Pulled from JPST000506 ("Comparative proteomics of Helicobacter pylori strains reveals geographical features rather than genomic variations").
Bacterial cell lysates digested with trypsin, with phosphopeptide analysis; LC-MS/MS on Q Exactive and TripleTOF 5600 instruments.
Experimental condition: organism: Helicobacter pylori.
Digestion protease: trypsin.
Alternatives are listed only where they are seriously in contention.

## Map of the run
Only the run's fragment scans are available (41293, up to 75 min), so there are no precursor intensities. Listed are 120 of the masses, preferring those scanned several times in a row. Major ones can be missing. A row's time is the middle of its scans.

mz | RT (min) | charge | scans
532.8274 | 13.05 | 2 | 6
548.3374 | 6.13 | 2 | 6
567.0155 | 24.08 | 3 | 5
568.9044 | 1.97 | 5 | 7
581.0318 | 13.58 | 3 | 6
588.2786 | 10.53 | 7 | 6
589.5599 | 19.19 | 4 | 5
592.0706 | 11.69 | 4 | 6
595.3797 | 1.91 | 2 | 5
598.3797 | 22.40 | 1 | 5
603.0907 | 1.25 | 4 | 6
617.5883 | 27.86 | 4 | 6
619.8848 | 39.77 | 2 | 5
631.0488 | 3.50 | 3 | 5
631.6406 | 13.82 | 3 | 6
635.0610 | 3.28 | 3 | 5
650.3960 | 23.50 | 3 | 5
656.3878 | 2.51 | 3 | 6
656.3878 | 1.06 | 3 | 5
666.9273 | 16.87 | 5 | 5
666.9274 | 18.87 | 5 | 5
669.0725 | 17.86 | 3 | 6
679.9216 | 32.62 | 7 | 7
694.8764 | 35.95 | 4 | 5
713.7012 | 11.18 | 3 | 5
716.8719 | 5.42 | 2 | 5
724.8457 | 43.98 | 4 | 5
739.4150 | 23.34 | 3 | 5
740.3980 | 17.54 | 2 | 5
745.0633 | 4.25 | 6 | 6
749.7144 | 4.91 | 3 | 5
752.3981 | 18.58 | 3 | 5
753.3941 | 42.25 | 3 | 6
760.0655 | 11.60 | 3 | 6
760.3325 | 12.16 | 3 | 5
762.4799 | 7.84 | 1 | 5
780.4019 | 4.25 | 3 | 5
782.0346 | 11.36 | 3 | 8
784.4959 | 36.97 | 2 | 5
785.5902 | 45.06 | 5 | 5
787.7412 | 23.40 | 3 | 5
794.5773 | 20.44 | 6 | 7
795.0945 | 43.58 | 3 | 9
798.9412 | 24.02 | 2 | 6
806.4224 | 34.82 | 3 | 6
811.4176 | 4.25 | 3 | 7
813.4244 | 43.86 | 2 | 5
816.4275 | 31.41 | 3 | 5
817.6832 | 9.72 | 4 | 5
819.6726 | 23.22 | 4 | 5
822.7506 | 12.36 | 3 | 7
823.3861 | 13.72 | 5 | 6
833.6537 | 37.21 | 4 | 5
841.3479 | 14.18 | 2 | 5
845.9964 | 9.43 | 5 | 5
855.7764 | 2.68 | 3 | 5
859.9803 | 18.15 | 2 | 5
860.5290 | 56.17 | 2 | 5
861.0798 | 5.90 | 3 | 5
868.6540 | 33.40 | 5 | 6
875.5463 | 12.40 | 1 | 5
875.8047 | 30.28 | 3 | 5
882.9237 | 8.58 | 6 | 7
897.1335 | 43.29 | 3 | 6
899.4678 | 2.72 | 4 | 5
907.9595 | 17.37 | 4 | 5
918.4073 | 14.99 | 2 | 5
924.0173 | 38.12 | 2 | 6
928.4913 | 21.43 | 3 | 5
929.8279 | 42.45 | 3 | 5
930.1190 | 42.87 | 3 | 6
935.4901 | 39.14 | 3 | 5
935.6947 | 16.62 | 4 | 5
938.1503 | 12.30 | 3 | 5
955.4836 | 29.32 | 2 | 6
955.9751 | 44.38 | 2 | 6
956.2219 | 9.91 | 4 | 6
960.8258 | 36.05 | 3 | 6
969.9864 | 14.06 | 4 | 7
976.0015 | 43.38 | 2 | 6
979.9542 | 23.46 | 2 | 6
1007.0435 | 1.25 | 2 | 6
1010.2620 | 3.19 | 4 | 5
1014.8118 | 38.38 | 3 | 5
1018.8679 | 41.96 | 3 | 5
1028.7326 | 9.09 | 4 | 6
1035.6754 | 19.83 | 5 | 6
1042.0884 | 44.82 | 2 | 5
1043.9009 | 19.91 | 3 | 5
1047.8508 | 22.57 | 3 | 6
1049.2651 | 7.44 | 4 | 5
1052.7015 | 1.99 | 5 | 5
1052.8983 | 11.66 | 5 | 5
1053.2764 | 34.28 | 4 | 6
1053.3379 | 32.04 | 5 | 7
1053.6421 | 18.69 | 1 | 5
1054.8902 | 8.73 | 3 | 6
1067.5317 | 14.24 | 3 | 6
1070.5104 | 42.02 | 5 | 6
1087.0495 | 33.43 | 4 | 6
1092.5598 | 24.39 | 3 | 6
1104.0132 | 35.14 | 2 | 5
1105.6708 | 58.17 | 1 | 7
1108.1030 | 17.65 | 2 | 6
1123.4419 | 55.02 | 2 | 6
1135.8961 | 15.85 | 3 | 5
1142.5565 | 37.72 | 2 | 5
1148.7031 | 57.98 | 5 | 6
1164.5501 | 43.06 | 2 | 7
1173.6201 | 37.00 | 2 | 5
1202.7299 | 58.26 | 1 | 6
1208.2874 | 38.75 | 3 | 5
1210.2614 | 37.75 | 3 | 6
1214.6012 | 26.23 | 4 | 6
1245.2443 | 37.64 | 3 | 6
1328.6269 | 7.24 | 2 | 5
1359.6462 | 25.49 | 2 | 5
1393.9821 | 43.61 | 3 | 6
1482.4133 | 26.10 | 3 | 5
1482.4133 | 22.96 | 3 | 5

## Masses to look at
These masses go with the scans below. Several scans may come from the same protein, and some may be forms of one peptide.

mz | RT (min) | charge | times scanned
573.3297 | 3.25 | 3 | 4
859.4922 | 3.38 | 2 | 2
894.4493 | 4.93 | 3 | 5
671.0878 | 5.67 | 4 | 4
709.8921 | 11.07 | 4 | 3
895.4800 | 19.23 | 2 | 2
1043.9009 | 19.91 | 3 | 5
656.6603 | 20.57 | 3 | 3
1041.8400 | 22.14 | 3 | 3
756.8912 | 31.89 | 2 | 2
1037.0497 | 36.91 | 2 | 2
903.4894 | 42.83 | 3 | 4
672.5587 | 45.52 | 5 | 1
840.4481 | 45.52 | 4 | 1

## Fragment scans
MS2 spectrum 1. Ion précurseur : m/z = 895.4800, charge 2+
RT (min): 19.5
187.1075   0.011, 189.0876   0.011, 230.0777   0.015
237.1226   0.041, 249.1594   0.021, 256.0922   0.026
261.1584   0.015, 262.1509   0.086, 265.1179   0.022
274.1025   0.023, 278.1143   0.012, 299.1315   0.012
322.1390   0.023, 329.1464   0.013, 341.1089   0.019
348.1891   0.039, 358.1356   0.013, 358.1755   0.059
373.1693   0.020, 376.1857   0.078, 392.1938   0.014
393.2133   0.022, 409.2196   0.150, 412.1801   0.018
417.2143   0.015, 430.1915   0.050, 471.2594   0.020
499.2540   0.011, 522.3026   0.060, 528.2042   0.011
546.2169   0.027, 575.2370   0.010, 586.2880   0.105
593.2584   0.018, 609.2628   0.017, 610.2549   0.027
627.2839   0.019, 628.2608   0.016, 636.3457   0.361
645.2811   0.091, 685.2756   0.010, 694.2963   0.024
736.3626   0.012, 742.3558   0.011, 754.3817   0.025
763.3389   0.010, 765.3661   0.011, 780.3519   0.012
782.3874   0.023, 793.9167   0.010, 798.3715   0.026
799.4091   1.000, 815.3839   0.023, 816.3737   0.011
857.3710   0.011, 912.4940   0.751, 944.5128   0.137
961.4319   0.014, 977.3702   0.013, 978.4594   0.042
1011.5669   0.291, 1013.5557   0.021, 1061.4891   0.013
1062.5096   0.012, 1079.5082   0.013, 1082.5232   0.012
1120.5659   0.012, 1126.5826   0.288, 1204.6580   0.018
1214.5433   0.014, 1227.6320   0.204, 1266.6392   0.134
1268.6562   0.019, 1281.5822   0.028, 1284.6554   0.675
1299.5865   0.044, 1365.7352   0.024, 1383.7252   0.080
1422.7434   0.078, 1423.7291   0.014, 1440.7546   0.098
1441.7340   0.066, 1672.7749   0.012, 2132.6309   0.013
Peak identities:
ion	m/z
y2	261.1584
y3	348.1891
y9	944.5128
y11	1204.6580
b3	358.1755
b4	471.2594
b5	586.2880
Match: (pyro)-QVFLDFIGNNLVVSNK [fairly confident]

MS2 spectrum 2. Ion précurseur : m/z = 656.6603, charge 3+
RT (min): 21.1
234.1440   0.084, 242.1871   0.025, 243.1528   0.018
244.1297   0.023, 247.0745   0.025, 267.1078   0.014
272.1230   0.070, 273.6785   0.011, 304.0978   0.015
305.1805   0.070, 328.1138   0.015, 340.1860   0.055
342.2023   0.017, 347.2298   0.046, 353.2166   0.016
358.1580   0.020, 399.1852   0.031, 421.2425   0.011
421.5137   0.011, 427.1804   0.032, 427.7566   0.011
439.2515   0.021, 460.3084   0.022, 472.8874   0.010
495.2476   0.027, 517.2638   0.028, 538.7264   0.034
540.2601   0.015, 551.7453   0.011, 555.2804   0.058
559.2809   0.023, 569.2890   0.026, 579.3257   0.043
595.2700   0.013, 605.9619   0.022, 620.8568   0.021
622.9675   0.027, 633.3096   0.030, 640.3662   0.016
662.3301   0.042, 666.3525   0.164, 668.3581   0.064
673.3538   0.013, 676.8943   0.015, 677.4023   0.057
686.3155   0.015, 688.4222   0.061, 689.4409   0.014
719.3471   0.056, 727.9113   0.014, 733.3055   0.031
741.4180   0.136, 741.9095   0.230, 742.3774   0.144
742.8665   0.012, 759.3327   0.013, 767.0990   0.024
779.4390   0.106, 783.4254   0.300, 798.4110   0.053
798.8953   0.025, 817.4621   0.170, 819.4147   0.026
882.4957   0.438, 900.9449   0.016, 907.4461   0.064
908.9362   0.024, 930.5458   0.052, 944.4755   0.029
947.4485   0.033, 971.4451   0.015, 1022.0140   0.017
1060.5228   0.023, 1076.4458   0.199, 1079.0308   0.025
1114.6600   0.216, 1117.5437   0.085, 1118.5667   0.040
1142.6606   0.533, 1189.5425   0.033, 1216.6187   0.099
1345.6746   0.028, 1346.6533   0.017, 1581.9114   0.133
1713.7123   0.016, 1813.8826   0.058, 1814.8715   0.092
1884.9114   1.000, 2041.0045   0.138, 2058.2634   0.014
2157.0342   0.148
Peak identities:
ion	m/z
y5	579.3257
y6	666.3525
y7	779.4390
y15++	819.4147
b7	733.3055
b10	1076.4458
b10++	538.7264
b11	1189.5425
b11++	595.2700
b7-H2O++	358.1580
b13-H2O++	686.3155
Match: SRSASEDLDDILSSIFGR [fairly confident]

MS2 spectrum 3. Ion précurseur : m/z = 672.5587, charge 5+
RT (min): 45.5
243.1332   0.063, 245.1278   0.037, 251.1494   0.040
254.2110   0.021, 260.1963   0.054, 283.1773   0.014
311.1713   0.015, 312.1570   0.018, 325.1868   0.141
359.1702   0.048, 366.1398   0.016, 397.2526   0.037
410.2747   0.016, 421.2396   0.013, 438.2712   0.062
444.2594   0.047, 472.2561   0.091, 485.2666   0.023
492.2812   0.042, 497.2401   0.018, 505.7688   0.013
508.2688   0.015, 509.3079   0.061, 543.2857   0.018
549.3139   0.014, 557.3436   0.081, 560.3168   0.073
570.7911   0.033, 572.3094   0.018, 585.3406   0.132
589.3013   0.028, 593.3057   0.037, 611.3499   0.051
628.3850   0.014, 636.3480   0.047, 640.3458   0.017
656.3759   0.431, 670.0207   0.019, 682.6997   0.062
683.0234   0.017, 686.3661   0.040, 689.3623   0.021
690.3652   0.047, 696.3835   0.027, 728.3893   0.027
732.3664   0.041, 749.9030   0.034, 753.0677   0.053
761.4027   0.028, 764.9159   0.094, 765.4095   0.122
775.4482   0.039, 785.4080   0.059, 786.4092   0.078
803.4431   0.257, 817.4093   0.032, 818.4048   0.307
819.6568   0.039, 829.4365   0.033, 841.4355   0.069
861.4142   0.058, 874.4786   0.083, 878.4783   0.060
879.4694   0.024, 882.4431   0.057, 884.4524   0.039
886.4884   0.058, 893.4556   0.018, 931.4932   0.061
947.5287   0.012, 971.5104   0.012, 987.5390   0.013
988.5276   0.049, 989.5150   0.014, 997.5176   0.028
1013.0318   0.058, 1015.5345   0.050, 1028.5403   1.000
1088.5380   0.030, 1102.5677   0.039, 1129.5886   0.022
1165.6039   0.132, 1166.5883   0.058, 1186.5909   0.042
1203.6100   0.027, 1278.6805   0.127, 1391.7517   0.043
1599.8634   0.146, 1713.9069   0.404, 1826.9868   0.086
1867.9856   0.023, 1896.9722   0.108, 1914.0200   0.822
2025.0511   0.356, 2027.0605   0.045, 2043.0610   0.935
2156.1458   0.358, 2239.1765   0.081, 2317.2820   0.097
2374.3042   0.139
Peak identities:
ion	m/z
y2	260.1963
y3	397.2526
y4	560.3168
y5	689.3623
y6	818.4048
y7	931.4932
y7+++	311.1713
y8	1028.5403
y9	1165.6039
y10	1278.6805
y11	1391.7517
y11++	696.3835
y12++	764.9159
y13	1599.8634
y14	1713.9069
y15	1826.9868
y16	1914.0200
y17	2043.0610
y18	2156.1458
y19+++	753.0677
b2	245.1278
b3	359.1702
b4	472.2561
b5	585.3406
b6	656.3759
b7	803.4431
b8	874.4786
b9	988.5276
b10	1102.5677
b11	1203.6100
y4-NH3	543.2857
y8-H2O++	505.7688
y16-NH3	1896.9722
y17-H2O	2025.0511
y17-H2O++	1013.0318
y19-H2O	2239.1765
b7-NH3	786.4092
b11-NH3	1186.5909
a4	444.2594
a5	557.3436
a6	628.3850
a7	775.4482
internal IE	243.1332
internal HL	251.1494
internal PNL	325.1868
internal PNLL	438.2712
internal PNLLA	509.3079
Match: FPNLLAFANNTIESINAHLLHPIEEYHLK [confident]

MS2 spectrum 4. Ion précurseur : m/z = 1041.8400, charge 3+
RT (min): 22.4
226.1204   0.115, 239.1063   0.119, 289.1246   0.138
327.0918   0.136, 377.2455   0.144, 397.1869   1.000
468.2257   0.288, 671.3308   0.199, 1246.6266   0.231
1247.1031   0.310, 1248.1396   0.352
Peak identities:
ion	m/z
y10	1246.6266
y21++	1247.1031
b3	397.1869
b4	468.2257
internal PQ	226.1204
Match: (pyro)-QVWAYPQIGEMDSYLLYHEELESLVK [tentative]

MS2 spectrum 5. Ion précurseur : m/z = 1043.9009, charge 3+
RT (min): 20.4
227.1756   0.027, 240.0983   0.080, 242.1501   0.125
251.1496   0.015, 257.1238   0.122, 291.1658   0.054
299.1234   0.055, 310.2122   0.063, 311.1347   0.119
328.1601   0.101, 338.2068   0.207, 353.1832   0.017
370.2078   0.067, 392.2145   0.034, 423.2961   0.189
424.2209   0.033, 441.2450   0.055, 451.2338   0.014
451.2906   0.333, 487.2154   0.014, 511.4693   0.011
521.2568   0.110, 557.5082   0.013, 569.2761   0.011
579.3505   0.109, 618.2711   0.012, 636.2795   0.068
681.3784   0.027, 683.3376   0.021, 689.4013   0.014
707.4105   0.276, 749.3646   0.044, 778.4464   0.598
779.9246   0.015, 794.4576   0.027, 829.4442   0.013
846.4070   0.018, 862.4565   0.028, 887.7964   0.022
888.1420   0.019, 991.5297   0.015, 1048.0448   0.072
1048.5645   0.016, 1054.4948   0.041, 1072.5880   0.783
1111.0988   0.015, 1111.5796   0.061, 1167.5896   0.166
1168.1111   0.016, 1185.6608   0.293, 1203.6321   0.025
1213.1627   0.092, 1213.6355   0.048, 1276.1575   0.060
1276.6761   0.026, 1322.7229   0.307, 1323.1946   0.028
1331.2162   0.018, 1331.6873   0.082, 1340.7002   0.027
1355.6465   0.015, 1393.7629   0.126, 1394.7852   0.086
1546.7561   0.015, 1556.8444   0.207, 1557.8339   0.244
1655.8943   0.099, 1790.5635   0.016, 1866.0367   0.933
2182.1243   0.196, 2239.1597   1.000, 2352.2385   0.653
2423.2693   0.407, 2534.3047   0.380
Peak identities:
ion	m/z
y3	291.1658
y4	392.2145
y5	521.2568
y6	636.2795
y7	749.3646
y8	862.4565
y10	1072.5880
y11	1185.6608
y12	1322.7229
y13	1393.7629
y14	1556.8444
y15	1655.8943
y17	1866.0367
y19++	1048.0448
y20	2182.1243
y21	2239.1597
y22	2352.2385
y23	2423.2693
y24++	1276.1575
b3	338.2068
b4	451.2906
b5	579.3505
b6	707.4105
b7	778.4464
y6-H2O	618.2711
y21-NH3++	1111.5796
y22-NH3++	1168.1111
y23-NH3++	1203.6321
y24-NH3	2534.3047
y25-H2O++	1331.2162
y25-NH3++	1331.6873
b6-H2O	689.4013
a3	310.2122
a4	423.2961
internal IL	227.1756
internal IQ	242.1501
internal HL	251.1496
internal QQ	257.1238
internal QQA	328.1601
internal IQQ	370.2078
internal IQQA	441.2450
internal PIILDE	681.3784
Match: (pyro)-QILIQQALGSNDPIVYAHLPIILDETSGK [confident]

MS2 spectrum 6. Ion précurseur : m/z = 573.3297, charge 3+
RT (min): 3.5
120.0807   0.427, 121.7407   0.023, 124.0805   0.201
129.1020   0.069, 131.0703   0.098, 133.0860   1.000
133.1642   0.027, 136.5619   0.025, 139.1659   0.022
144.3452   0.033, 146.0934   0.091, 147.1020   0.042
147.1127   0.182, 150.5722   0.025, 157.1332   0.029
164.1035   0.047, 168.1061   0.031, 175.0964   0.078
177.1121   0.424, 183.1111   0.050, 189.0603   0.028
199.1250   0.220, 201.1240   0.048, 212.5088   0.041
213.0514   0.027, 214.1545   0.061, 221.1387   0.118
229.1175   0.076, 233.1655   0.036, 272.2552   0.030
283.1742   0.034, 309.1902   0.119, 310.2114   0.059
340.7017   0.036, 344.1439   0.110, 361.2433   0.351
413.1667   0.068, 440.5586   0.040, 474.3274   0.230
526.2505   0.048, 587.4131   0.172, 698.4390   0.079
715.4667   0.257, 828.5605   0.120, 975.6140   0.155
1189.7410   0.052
Peak identities:
ion	m/z
y1	147.1127
y3	361.2433
y4	474.3274
y5	587.4131
y6	715.4667
y7	828.5605
y8	975.6140
b2	229.1175
b3	344.1439
y1-H2O	129.1020
y6-NH3	698.4390
b5-H2O	526.2505
a2	201.1240
F immonium	120.0807
Match: IDDLSAQFLQIITLK [confident]

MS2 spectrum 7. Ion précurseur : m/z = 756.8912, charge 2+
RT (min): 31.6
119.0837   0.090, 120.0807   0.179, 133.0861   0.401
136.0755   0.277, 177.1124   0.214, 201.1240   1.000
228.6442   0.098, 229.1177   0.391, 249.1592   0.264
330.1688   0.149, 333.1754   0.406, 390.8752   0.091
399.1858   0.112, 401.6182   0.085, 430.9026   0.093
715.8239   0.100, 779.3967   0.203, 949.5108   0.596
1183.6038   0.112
Peak identities:
ion	m/z
y3	333.1754
y6	779.3967
y8	949.5108
y10	1183.6038
b2	229.1177
b3	330.1688
b4-H2O	399.1858
a2	201.1240
F immonium	120.0807
Match: DLTSFGLWFLGEK [fairly confident]

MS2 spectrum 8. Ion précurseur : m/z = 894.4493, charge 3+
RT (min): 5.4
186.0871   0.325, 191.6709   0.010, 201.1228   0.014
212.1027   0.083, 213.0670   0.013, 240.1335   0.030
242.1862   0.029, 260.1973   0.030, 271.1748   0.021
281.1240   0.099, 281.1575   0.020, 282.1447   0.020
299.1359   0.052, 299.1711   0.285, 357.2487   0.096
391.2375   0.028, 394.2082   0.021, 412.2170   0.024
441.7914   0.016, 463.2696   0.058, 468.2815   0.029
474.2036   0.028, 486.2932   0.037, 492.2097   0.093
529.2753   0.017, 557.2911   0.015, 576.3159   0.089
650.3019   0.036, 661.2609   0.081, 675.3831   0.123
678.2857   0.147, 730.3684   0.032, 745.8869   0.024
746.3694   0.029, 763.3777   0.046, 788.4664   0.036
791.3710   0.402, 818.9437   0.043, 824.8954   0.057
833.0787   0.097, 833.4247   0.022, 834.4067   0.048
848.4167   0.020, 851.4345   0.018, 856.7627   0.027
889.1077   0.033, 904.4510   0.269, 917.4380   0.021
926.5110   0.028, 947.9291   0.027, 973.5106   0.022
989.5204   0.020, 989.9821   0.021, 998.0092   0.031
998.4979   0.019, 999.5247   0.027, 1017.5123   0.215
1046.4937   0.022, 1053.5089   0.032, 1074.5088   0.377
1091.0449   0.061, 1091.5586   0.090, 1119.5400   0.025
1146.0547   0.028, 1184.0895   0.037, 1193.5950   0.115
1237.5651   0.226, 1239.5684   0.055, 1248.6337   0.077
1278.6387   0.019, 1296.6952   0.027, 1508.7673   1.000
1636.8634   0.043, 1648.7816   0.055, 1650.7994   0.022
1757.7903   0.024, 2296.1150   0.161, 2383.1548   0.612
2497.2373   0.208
Peak identities:
ion	m/z
y2	260.1973
y3	391.2375
y8	926.5110
y19++	1091.0449
y20	2296.1150
y21	2383.1548
y22++	1248.6337
b2	186.0871
b3	299.1711
b21++	1146.0547
y2-H2O	242.1862
y10-NH3++	576.3159
y13-H2O++	746.3694
b3-H2O	281.1575
b3-NH3	282.1447
a3	271.1748
Match: NALSDGANMLK(cam)PDELEHLVADMLK [doubtful]; alternatively NALSDGANMLKPDELE(cam)HLVADMLK [doubtful]; alternatively NALSDGANM(cam)LKPDELEHLVADMLK [doubtful]; alternatively NALSDGANMLKPD(cam)ELEHLVADMLK [doubtful]

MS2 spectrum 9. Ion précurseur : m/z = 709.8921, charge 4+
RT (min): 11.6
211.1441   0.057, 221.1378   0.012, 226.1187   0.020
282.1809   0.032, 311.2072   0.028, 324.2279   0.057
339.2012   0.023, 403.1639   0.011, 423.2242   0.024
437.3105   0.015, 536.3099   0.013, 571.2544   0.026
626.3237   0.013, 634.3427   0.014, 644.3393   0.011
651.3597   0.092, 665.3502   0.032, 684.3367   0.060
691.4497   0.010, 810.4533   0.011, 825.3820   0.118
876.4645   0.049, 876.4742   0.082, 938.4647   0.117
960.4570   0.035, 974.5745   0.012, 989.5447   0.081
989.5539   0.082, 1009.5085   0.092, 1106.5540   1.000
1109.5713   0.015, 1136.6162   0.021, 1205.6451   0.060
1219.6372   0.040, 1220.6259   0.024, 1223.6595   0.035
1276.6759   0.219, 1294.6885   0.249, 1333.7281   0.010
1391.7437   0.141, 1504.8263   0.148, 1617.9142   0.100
Peak identities:
ion	m/z
y3	423.2242
y4	536.3099
y5	665.3502
y6	825.3820
y7	938.4647
y8	1009.5085
y9	1106.5540
y10	1219.6372
b6	651.3597
b9	876.4645
b10	989.5539
b11	1136.6162
b12	1223.6595
b13	1294.6885
b14	1391.7437
b15	1504.8263
b16	1617.9142
b12-H2O	1205.6451
b13-H2O	1276.6759
internal IP	211.1441
internal PAG	226.1187
internal IPA	282.1809
internal PIL	324.2279
internal IPAG	339.2012
internal LC(cam)E	403.1639
internal PILL	437.3105
internal PALC(cam)E	571.2544
internal PALC(cam)EL	684.3367
Match: KHSANIPAGIFSAPILLPALC(cam)ELFEK [confident]

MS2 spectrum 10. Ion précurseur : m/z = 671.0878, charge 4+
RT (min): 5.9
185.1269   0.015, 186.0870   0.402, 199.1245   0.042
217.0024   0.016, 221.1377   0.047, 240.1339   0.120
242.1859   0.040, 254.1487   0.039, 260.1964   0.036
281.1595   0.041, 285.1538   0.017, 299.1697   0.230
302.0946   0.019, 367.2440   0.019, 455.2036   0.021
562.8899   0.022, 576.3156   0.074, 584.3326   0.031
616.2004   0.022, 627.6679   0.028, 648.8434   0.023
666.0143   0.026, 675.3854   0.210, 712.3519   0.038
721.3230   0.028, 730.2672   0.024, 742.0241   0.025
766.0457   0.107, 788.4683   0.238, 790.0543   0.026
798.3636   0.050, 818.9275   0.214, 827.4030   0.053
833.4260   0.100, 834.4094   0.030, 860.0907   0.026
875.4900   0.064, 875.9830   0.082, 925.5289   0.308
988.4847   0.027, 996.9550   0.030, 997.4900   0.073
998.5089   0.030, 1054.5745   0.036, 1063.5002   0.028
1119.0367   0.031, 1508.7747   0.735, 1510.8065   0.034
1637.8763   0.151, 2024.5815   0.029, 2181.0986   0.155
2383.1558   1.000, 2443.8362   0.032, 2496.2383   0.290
Peak identities: no ion series assigned
Match: no confident match

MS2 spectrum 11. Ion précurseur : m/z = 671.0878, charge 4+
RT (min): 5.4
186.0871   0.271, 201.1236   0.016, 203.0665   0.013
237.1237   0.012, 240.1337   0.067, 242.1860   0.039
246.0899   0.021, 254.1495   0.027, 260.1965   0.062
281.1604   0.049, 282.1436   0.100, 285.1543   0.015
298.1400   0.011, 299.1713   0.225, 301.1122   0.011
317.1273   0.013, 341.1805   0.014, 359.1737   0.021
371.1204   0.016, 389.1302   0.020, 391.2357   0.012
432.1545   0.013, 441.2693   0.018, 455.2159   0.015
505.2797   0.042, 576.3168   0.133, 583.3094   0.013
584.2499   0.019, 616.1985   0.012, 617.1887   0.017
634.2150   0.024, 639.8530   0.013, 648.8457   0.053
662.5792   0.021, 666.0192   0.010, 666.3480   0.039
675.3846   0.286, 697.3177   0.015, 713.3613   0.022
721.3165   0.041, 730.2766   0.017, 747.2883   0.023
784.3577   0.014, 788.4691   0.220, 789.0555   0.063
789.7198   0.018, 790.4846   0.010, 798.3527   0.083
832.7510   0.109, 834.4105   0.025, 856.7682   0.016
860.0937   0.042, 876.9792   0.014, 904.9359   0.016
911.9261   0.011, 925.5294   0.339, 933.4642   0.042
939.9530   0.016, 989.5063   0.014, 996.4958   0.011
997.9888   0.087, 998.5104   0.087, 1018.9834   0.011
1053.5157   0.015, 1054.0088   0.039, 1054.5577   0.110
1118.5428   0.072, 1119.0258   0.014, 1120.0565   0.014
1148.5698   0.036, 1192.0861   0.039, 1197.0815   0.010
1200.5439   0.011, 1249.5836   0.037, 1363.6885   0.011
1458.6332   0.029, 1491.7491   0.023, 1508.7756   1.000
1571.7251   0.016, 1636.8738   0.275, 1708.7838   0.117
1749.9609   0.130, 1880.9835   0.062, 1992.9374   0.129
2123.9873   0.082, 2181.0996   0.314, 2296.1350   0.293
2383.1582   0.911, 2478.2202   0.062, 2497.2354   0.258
Peak identities: no ion series assigned
Match: not identified

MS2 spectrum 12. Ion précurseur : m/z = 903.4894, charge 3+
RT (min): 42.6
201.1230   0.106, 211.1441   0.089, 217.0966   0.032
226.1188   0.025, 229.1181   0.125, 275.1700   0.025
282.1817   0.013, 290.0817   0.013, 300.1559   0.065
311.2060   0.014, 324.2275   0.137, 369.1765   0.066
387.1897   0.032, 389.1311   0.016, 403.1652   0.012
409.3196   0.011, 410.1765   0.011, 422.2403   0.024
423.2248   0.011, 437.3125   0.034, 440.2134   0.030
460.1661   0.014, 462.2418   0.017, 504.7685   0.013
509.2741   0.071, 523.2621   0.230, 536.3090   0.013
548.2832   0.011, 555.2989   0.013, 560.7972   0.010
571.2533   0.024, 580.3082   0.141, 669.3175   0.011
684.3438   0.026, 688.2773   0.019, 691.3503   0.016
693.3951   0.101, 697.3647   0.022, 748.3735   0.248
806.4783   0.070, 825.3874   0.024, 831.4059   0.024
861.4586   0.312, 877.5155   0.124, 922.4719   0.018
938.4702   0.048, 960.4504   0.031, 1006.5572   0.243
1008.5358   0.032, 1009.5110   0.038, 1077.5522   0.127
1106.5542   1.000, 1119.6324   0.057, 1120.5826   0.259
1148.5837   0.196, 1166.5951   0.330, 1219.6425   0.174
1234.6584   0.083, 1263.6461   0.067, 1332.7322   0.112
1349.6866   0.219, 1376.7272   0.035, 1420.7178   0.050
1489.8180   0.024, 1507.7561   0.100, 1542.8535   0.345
Against scan 9, this peptide measures about 128.09 Da lighter. The peaks in common include that scan's y3, y4, y6, y7, y8, y9 and y10. Shifted by that mass: that scan's b6 to 523.2621 (b5 here), b9 to 748.3735 (b8 here), b10 to 861.4586 (b9 here), b11 to 1008.5358 (b10 here), b13 to 1166.5951 (b12 here).
Peak identities:
ion	m/z
y3	423.2248
y4	536.3090
y6	825.3874
y7	938.4702
y8	1009.5110
y9	1106.5542
y10	1219.6425
y11	1332.7322
y13	1542.8535
b4	410.1765
b5	523.2621
b7	691.3503
b8	748.3735
b9	861.4586
b10	1008.5358
b10++	504.7685
b11++	548.2832
b12	1166.5951
b13	1263.6461
b14	1376.7272
b15	1489.8180
b11-H2O	1077.5522
b12-H2O	1148.5837
internal IP	211.1441
internal PAG	226.1188
internal IPA	282.1817
internal C(cam)E	290.0817
internal PIL	324.2275
internal LC(cam)E	403.1652
internal PILL	437.3125
internal PALC(cam)E	571.2533
internal PALC(cam)EL	684.3438
Match: HSANIPAGIFSAPILLPALC(cam)ELFEK [confident]

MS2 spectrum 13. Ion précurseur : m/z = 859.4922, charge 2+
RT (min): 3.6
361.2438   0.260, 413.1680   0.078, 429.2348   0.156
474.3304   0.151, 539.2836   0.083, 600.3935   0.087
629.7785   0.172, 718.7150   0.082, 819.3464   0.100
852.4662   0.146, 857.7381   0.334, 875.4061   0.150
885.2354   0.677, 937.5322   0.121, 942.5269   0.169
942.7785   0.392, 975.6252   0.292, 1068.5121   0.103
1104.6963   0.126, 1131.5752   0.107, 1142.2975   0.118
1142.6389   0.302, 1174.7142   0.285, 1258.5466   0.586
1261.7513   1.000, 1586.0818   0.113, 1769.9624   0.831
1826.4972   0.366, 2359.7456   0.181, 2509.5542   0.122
Same neutral mass as scan 6, in a different charge state and at about the same time. Recurring here: that scan's y3, y4 and y8.
Peak identities:
ion	m/z
y3	361.2438
y4	474.3304
y8	975.6252
y10	1174.7142
y11	1261.7513
b10	1131.5752
Match: IDDLSAQFLQIITLK [fairly confident]

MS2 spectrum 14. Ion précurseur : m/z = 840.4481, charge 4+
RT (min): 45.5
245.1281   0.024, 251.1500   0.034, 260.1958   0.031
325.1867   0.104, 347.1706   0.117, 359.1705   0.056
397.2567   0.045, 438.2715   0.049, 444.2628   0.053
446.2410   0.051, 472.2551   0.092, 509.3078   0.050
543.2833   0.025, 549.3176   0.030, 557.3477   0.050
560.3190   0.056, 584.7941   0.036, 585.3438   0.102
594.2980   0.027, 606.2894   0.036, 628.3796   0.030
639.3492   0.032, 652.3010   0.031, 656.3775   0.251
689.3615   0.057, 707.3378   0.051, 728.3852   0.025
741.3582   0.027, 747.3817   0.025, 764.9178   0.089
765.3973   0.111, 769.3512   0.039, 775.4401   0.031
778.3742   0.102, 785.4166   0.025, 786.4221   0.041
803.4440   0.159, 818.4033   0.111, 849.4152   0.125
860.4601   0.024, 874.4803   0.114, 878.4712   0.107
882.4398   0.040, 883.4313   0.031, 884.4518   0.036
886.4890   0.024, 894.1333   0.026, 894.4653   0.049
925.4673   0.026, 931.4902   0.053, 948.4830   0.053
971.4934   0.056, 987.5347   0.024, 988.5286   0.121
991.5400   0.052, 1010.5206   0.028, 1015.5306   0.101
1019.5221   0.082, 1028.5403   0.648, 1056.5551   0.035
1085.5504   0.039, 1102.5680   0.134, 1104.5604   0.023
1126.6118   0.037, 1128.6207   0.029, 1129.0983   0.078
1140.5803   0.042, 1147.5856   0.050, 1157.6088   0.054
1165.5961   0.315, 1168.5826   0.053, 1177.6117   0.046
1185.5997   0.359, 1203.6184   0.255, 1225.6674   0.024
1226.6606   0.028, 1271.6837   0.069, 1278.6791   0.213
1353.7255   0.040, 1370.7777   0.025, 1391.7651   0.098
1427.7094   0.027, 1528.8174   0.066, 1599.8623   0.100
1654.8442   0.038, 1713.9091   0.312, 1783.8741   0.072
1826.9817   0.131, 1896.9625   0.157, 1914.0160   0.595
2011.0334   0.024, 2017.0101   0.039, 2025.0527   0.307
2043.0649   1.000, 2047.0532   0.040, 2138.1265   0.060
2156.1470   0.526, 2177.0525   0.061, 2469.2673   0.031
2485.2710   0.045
The same neutral mass as scan 3, in a different charge state and at about the same time. The peaks in common include scan 3's y11, y12++, y13, y14, y15, y16, y17 and y18.
Peak identities:
ion	m/z
y2	260.1958
y3	397.2567
y4	560.3190
y5	689.3615
y6	818.4033
y7	931.4902
y8	1028.5403
y9	1165.5961
y10	1278.6791
y11	1391.7651
y12	1528.8174
y12++	764.9178
y13	1599.8623
y14	1713.9091
y15	1826.9817
y16	1914.0160
y17	2043.0649
y18	2156.1470
y19++	1129.0983
y21	2485.2710
y24+++	925.4673
b2	245.1281
b3	359.1705
b4	472.2551
b5	585.3438
b6	656.3775
b7	803.4440
b8	874.4803
b9	988.5286
b10	1102.5680
b11	1203.6184
y4-NH3	543.2833
y8-H2O	1010.5206
y9-H2O	1147.5856
y17-H2O	2025.0527
y18-H2O	2138.1265
y20-NH3++	1177.6117
b6-NH3	639.3492
b7-NH3	786.4221
b9-NH3	971.4934
b10-NH3	1085.5504
b11-H2O	1185.5997
b21-NH3++	1157.6088
a4	444.2628
a5	557.3477
a6	628.3796
internal HL	251.1500
internal PNL	325.1867
internal PNLL	438.2715
internal PNLLA	509.3078
internal PIEEYH	769.3512
Match: FPNLLAFANNTIESINAHLLHPIEEYHLK [confident]
Probably co-isolated: AQFVPLPVSVSVEFAVAATDC(cam)IAK, charge 3, m/z 840.45; its peaks: b3 347.1706, b4 446.2410, y5 606.2894, y6 707.3378, y7 778.3742, y8 849.4152, y9 948.4830, y10 1019.5221

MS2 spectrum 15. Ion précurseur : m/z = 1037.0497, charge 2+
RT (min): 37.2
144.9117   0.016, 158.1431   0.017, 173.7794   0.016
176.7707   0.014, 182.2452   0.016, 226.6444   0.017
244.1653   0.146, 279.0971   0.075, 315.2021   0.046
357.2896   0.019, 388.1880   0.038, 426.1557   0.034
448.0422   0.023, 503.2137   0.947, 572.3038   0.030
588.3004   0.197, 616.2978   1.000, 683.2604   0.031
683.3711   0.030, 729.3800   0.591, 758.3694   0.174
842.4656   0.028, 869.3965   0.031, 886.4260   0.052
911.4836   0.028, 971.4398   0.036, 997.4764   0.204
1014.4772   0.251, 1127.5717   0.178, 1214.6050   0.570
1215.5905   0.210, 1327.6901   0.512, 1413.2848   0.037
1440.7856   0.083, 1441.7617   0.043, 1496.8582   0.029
Peak identities:
ion	m/z
y2	244.1653
y3	315.2021
y5	572.3038
y7	758.3694
y8	886.4260
y9	1014.4772
y10	1127.5717
y11	1214.6050
y12	1327.6901
y13	1440.7856
y8-NH3	869.3965
b3-NH3	388.1880
b4-NH3	503.2137
b5-NH3	616.2978
b6-NH3	729.3800
b7-NH3	842.4656
internal YD	279.0971
Match: QLYDLLLSIQQGEQEAPK [confident]

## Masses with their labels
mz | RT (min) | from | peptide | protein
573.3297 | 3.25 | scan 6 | IDDLSAQFLQIITLK | mfd
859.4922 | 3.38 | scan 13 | IDDLSAQFLQIITLK | mfd
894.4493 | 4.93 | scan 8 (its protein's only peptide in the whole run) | NALSDGANMLK(cam)PDELEHLVADMLK (only a guess) | kdsA, if the peptide is right (rests on one peptide)
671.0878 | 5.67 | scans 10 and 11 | unknown | -
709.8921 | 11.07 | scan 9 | KHSANIPAGIFSAPILLPALC(cam)ELFEK | pyrC
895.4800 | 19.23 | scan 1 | (pyro)-QVFLDFIGNNLVVSNK | arsS
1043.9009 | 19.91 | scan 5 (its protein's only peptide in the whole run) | (pyro)-QILIQQALGSNDPIVYAHLPIILDETSGK | gltX2 (rests on one peptide)
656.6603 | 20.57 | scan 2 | SRSASEDLDDILSSIFGR | DnaJ domain-containing protein (A0AAE7P6F6)
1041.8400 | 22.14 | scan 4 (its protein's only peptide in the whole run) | (pyro)-QVWAYPQIGEMDSYLLYHEELESLVK (uncertain) | Saccharopine dehydrogenase family protein (A0ABD7CEK2), if the peptide is right (rests on one peptide)
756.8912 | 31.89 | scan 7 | DLTSFGLWFLGEK | mfd
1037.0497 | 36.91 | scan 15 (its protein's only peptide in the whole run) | QLYDLLLSIQQGEQEAPK | ilvE (rests on one peptide)
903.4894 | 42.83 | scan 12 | HSANIPAGIFSAPILLPALC(cam)ELFEK | pyrC
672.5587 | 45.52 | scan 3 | FPNLLAFANNTIESINAHLLHPIEEYHLK | Purine-nucleoside phosphorylase (A0A0B2EG61)
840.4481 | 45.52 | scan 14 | FPNLLAFANNTIESINAHLLHPIEEYHLK | Purine-nucleoside phosphorylase (A0A0B2EG61)

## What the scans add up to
- Scans 6, 7 and 13: 2 peptides of Transcription-repair-coupling factor (mfd, O26066). These scans cover residues 219-231 and 928-942 of its 999 residues.
- Scans 9 and 12: 2 peptides of Dihydroorotase (pyrC, P56465). These scans cover residues 248-273 of its 339 residues.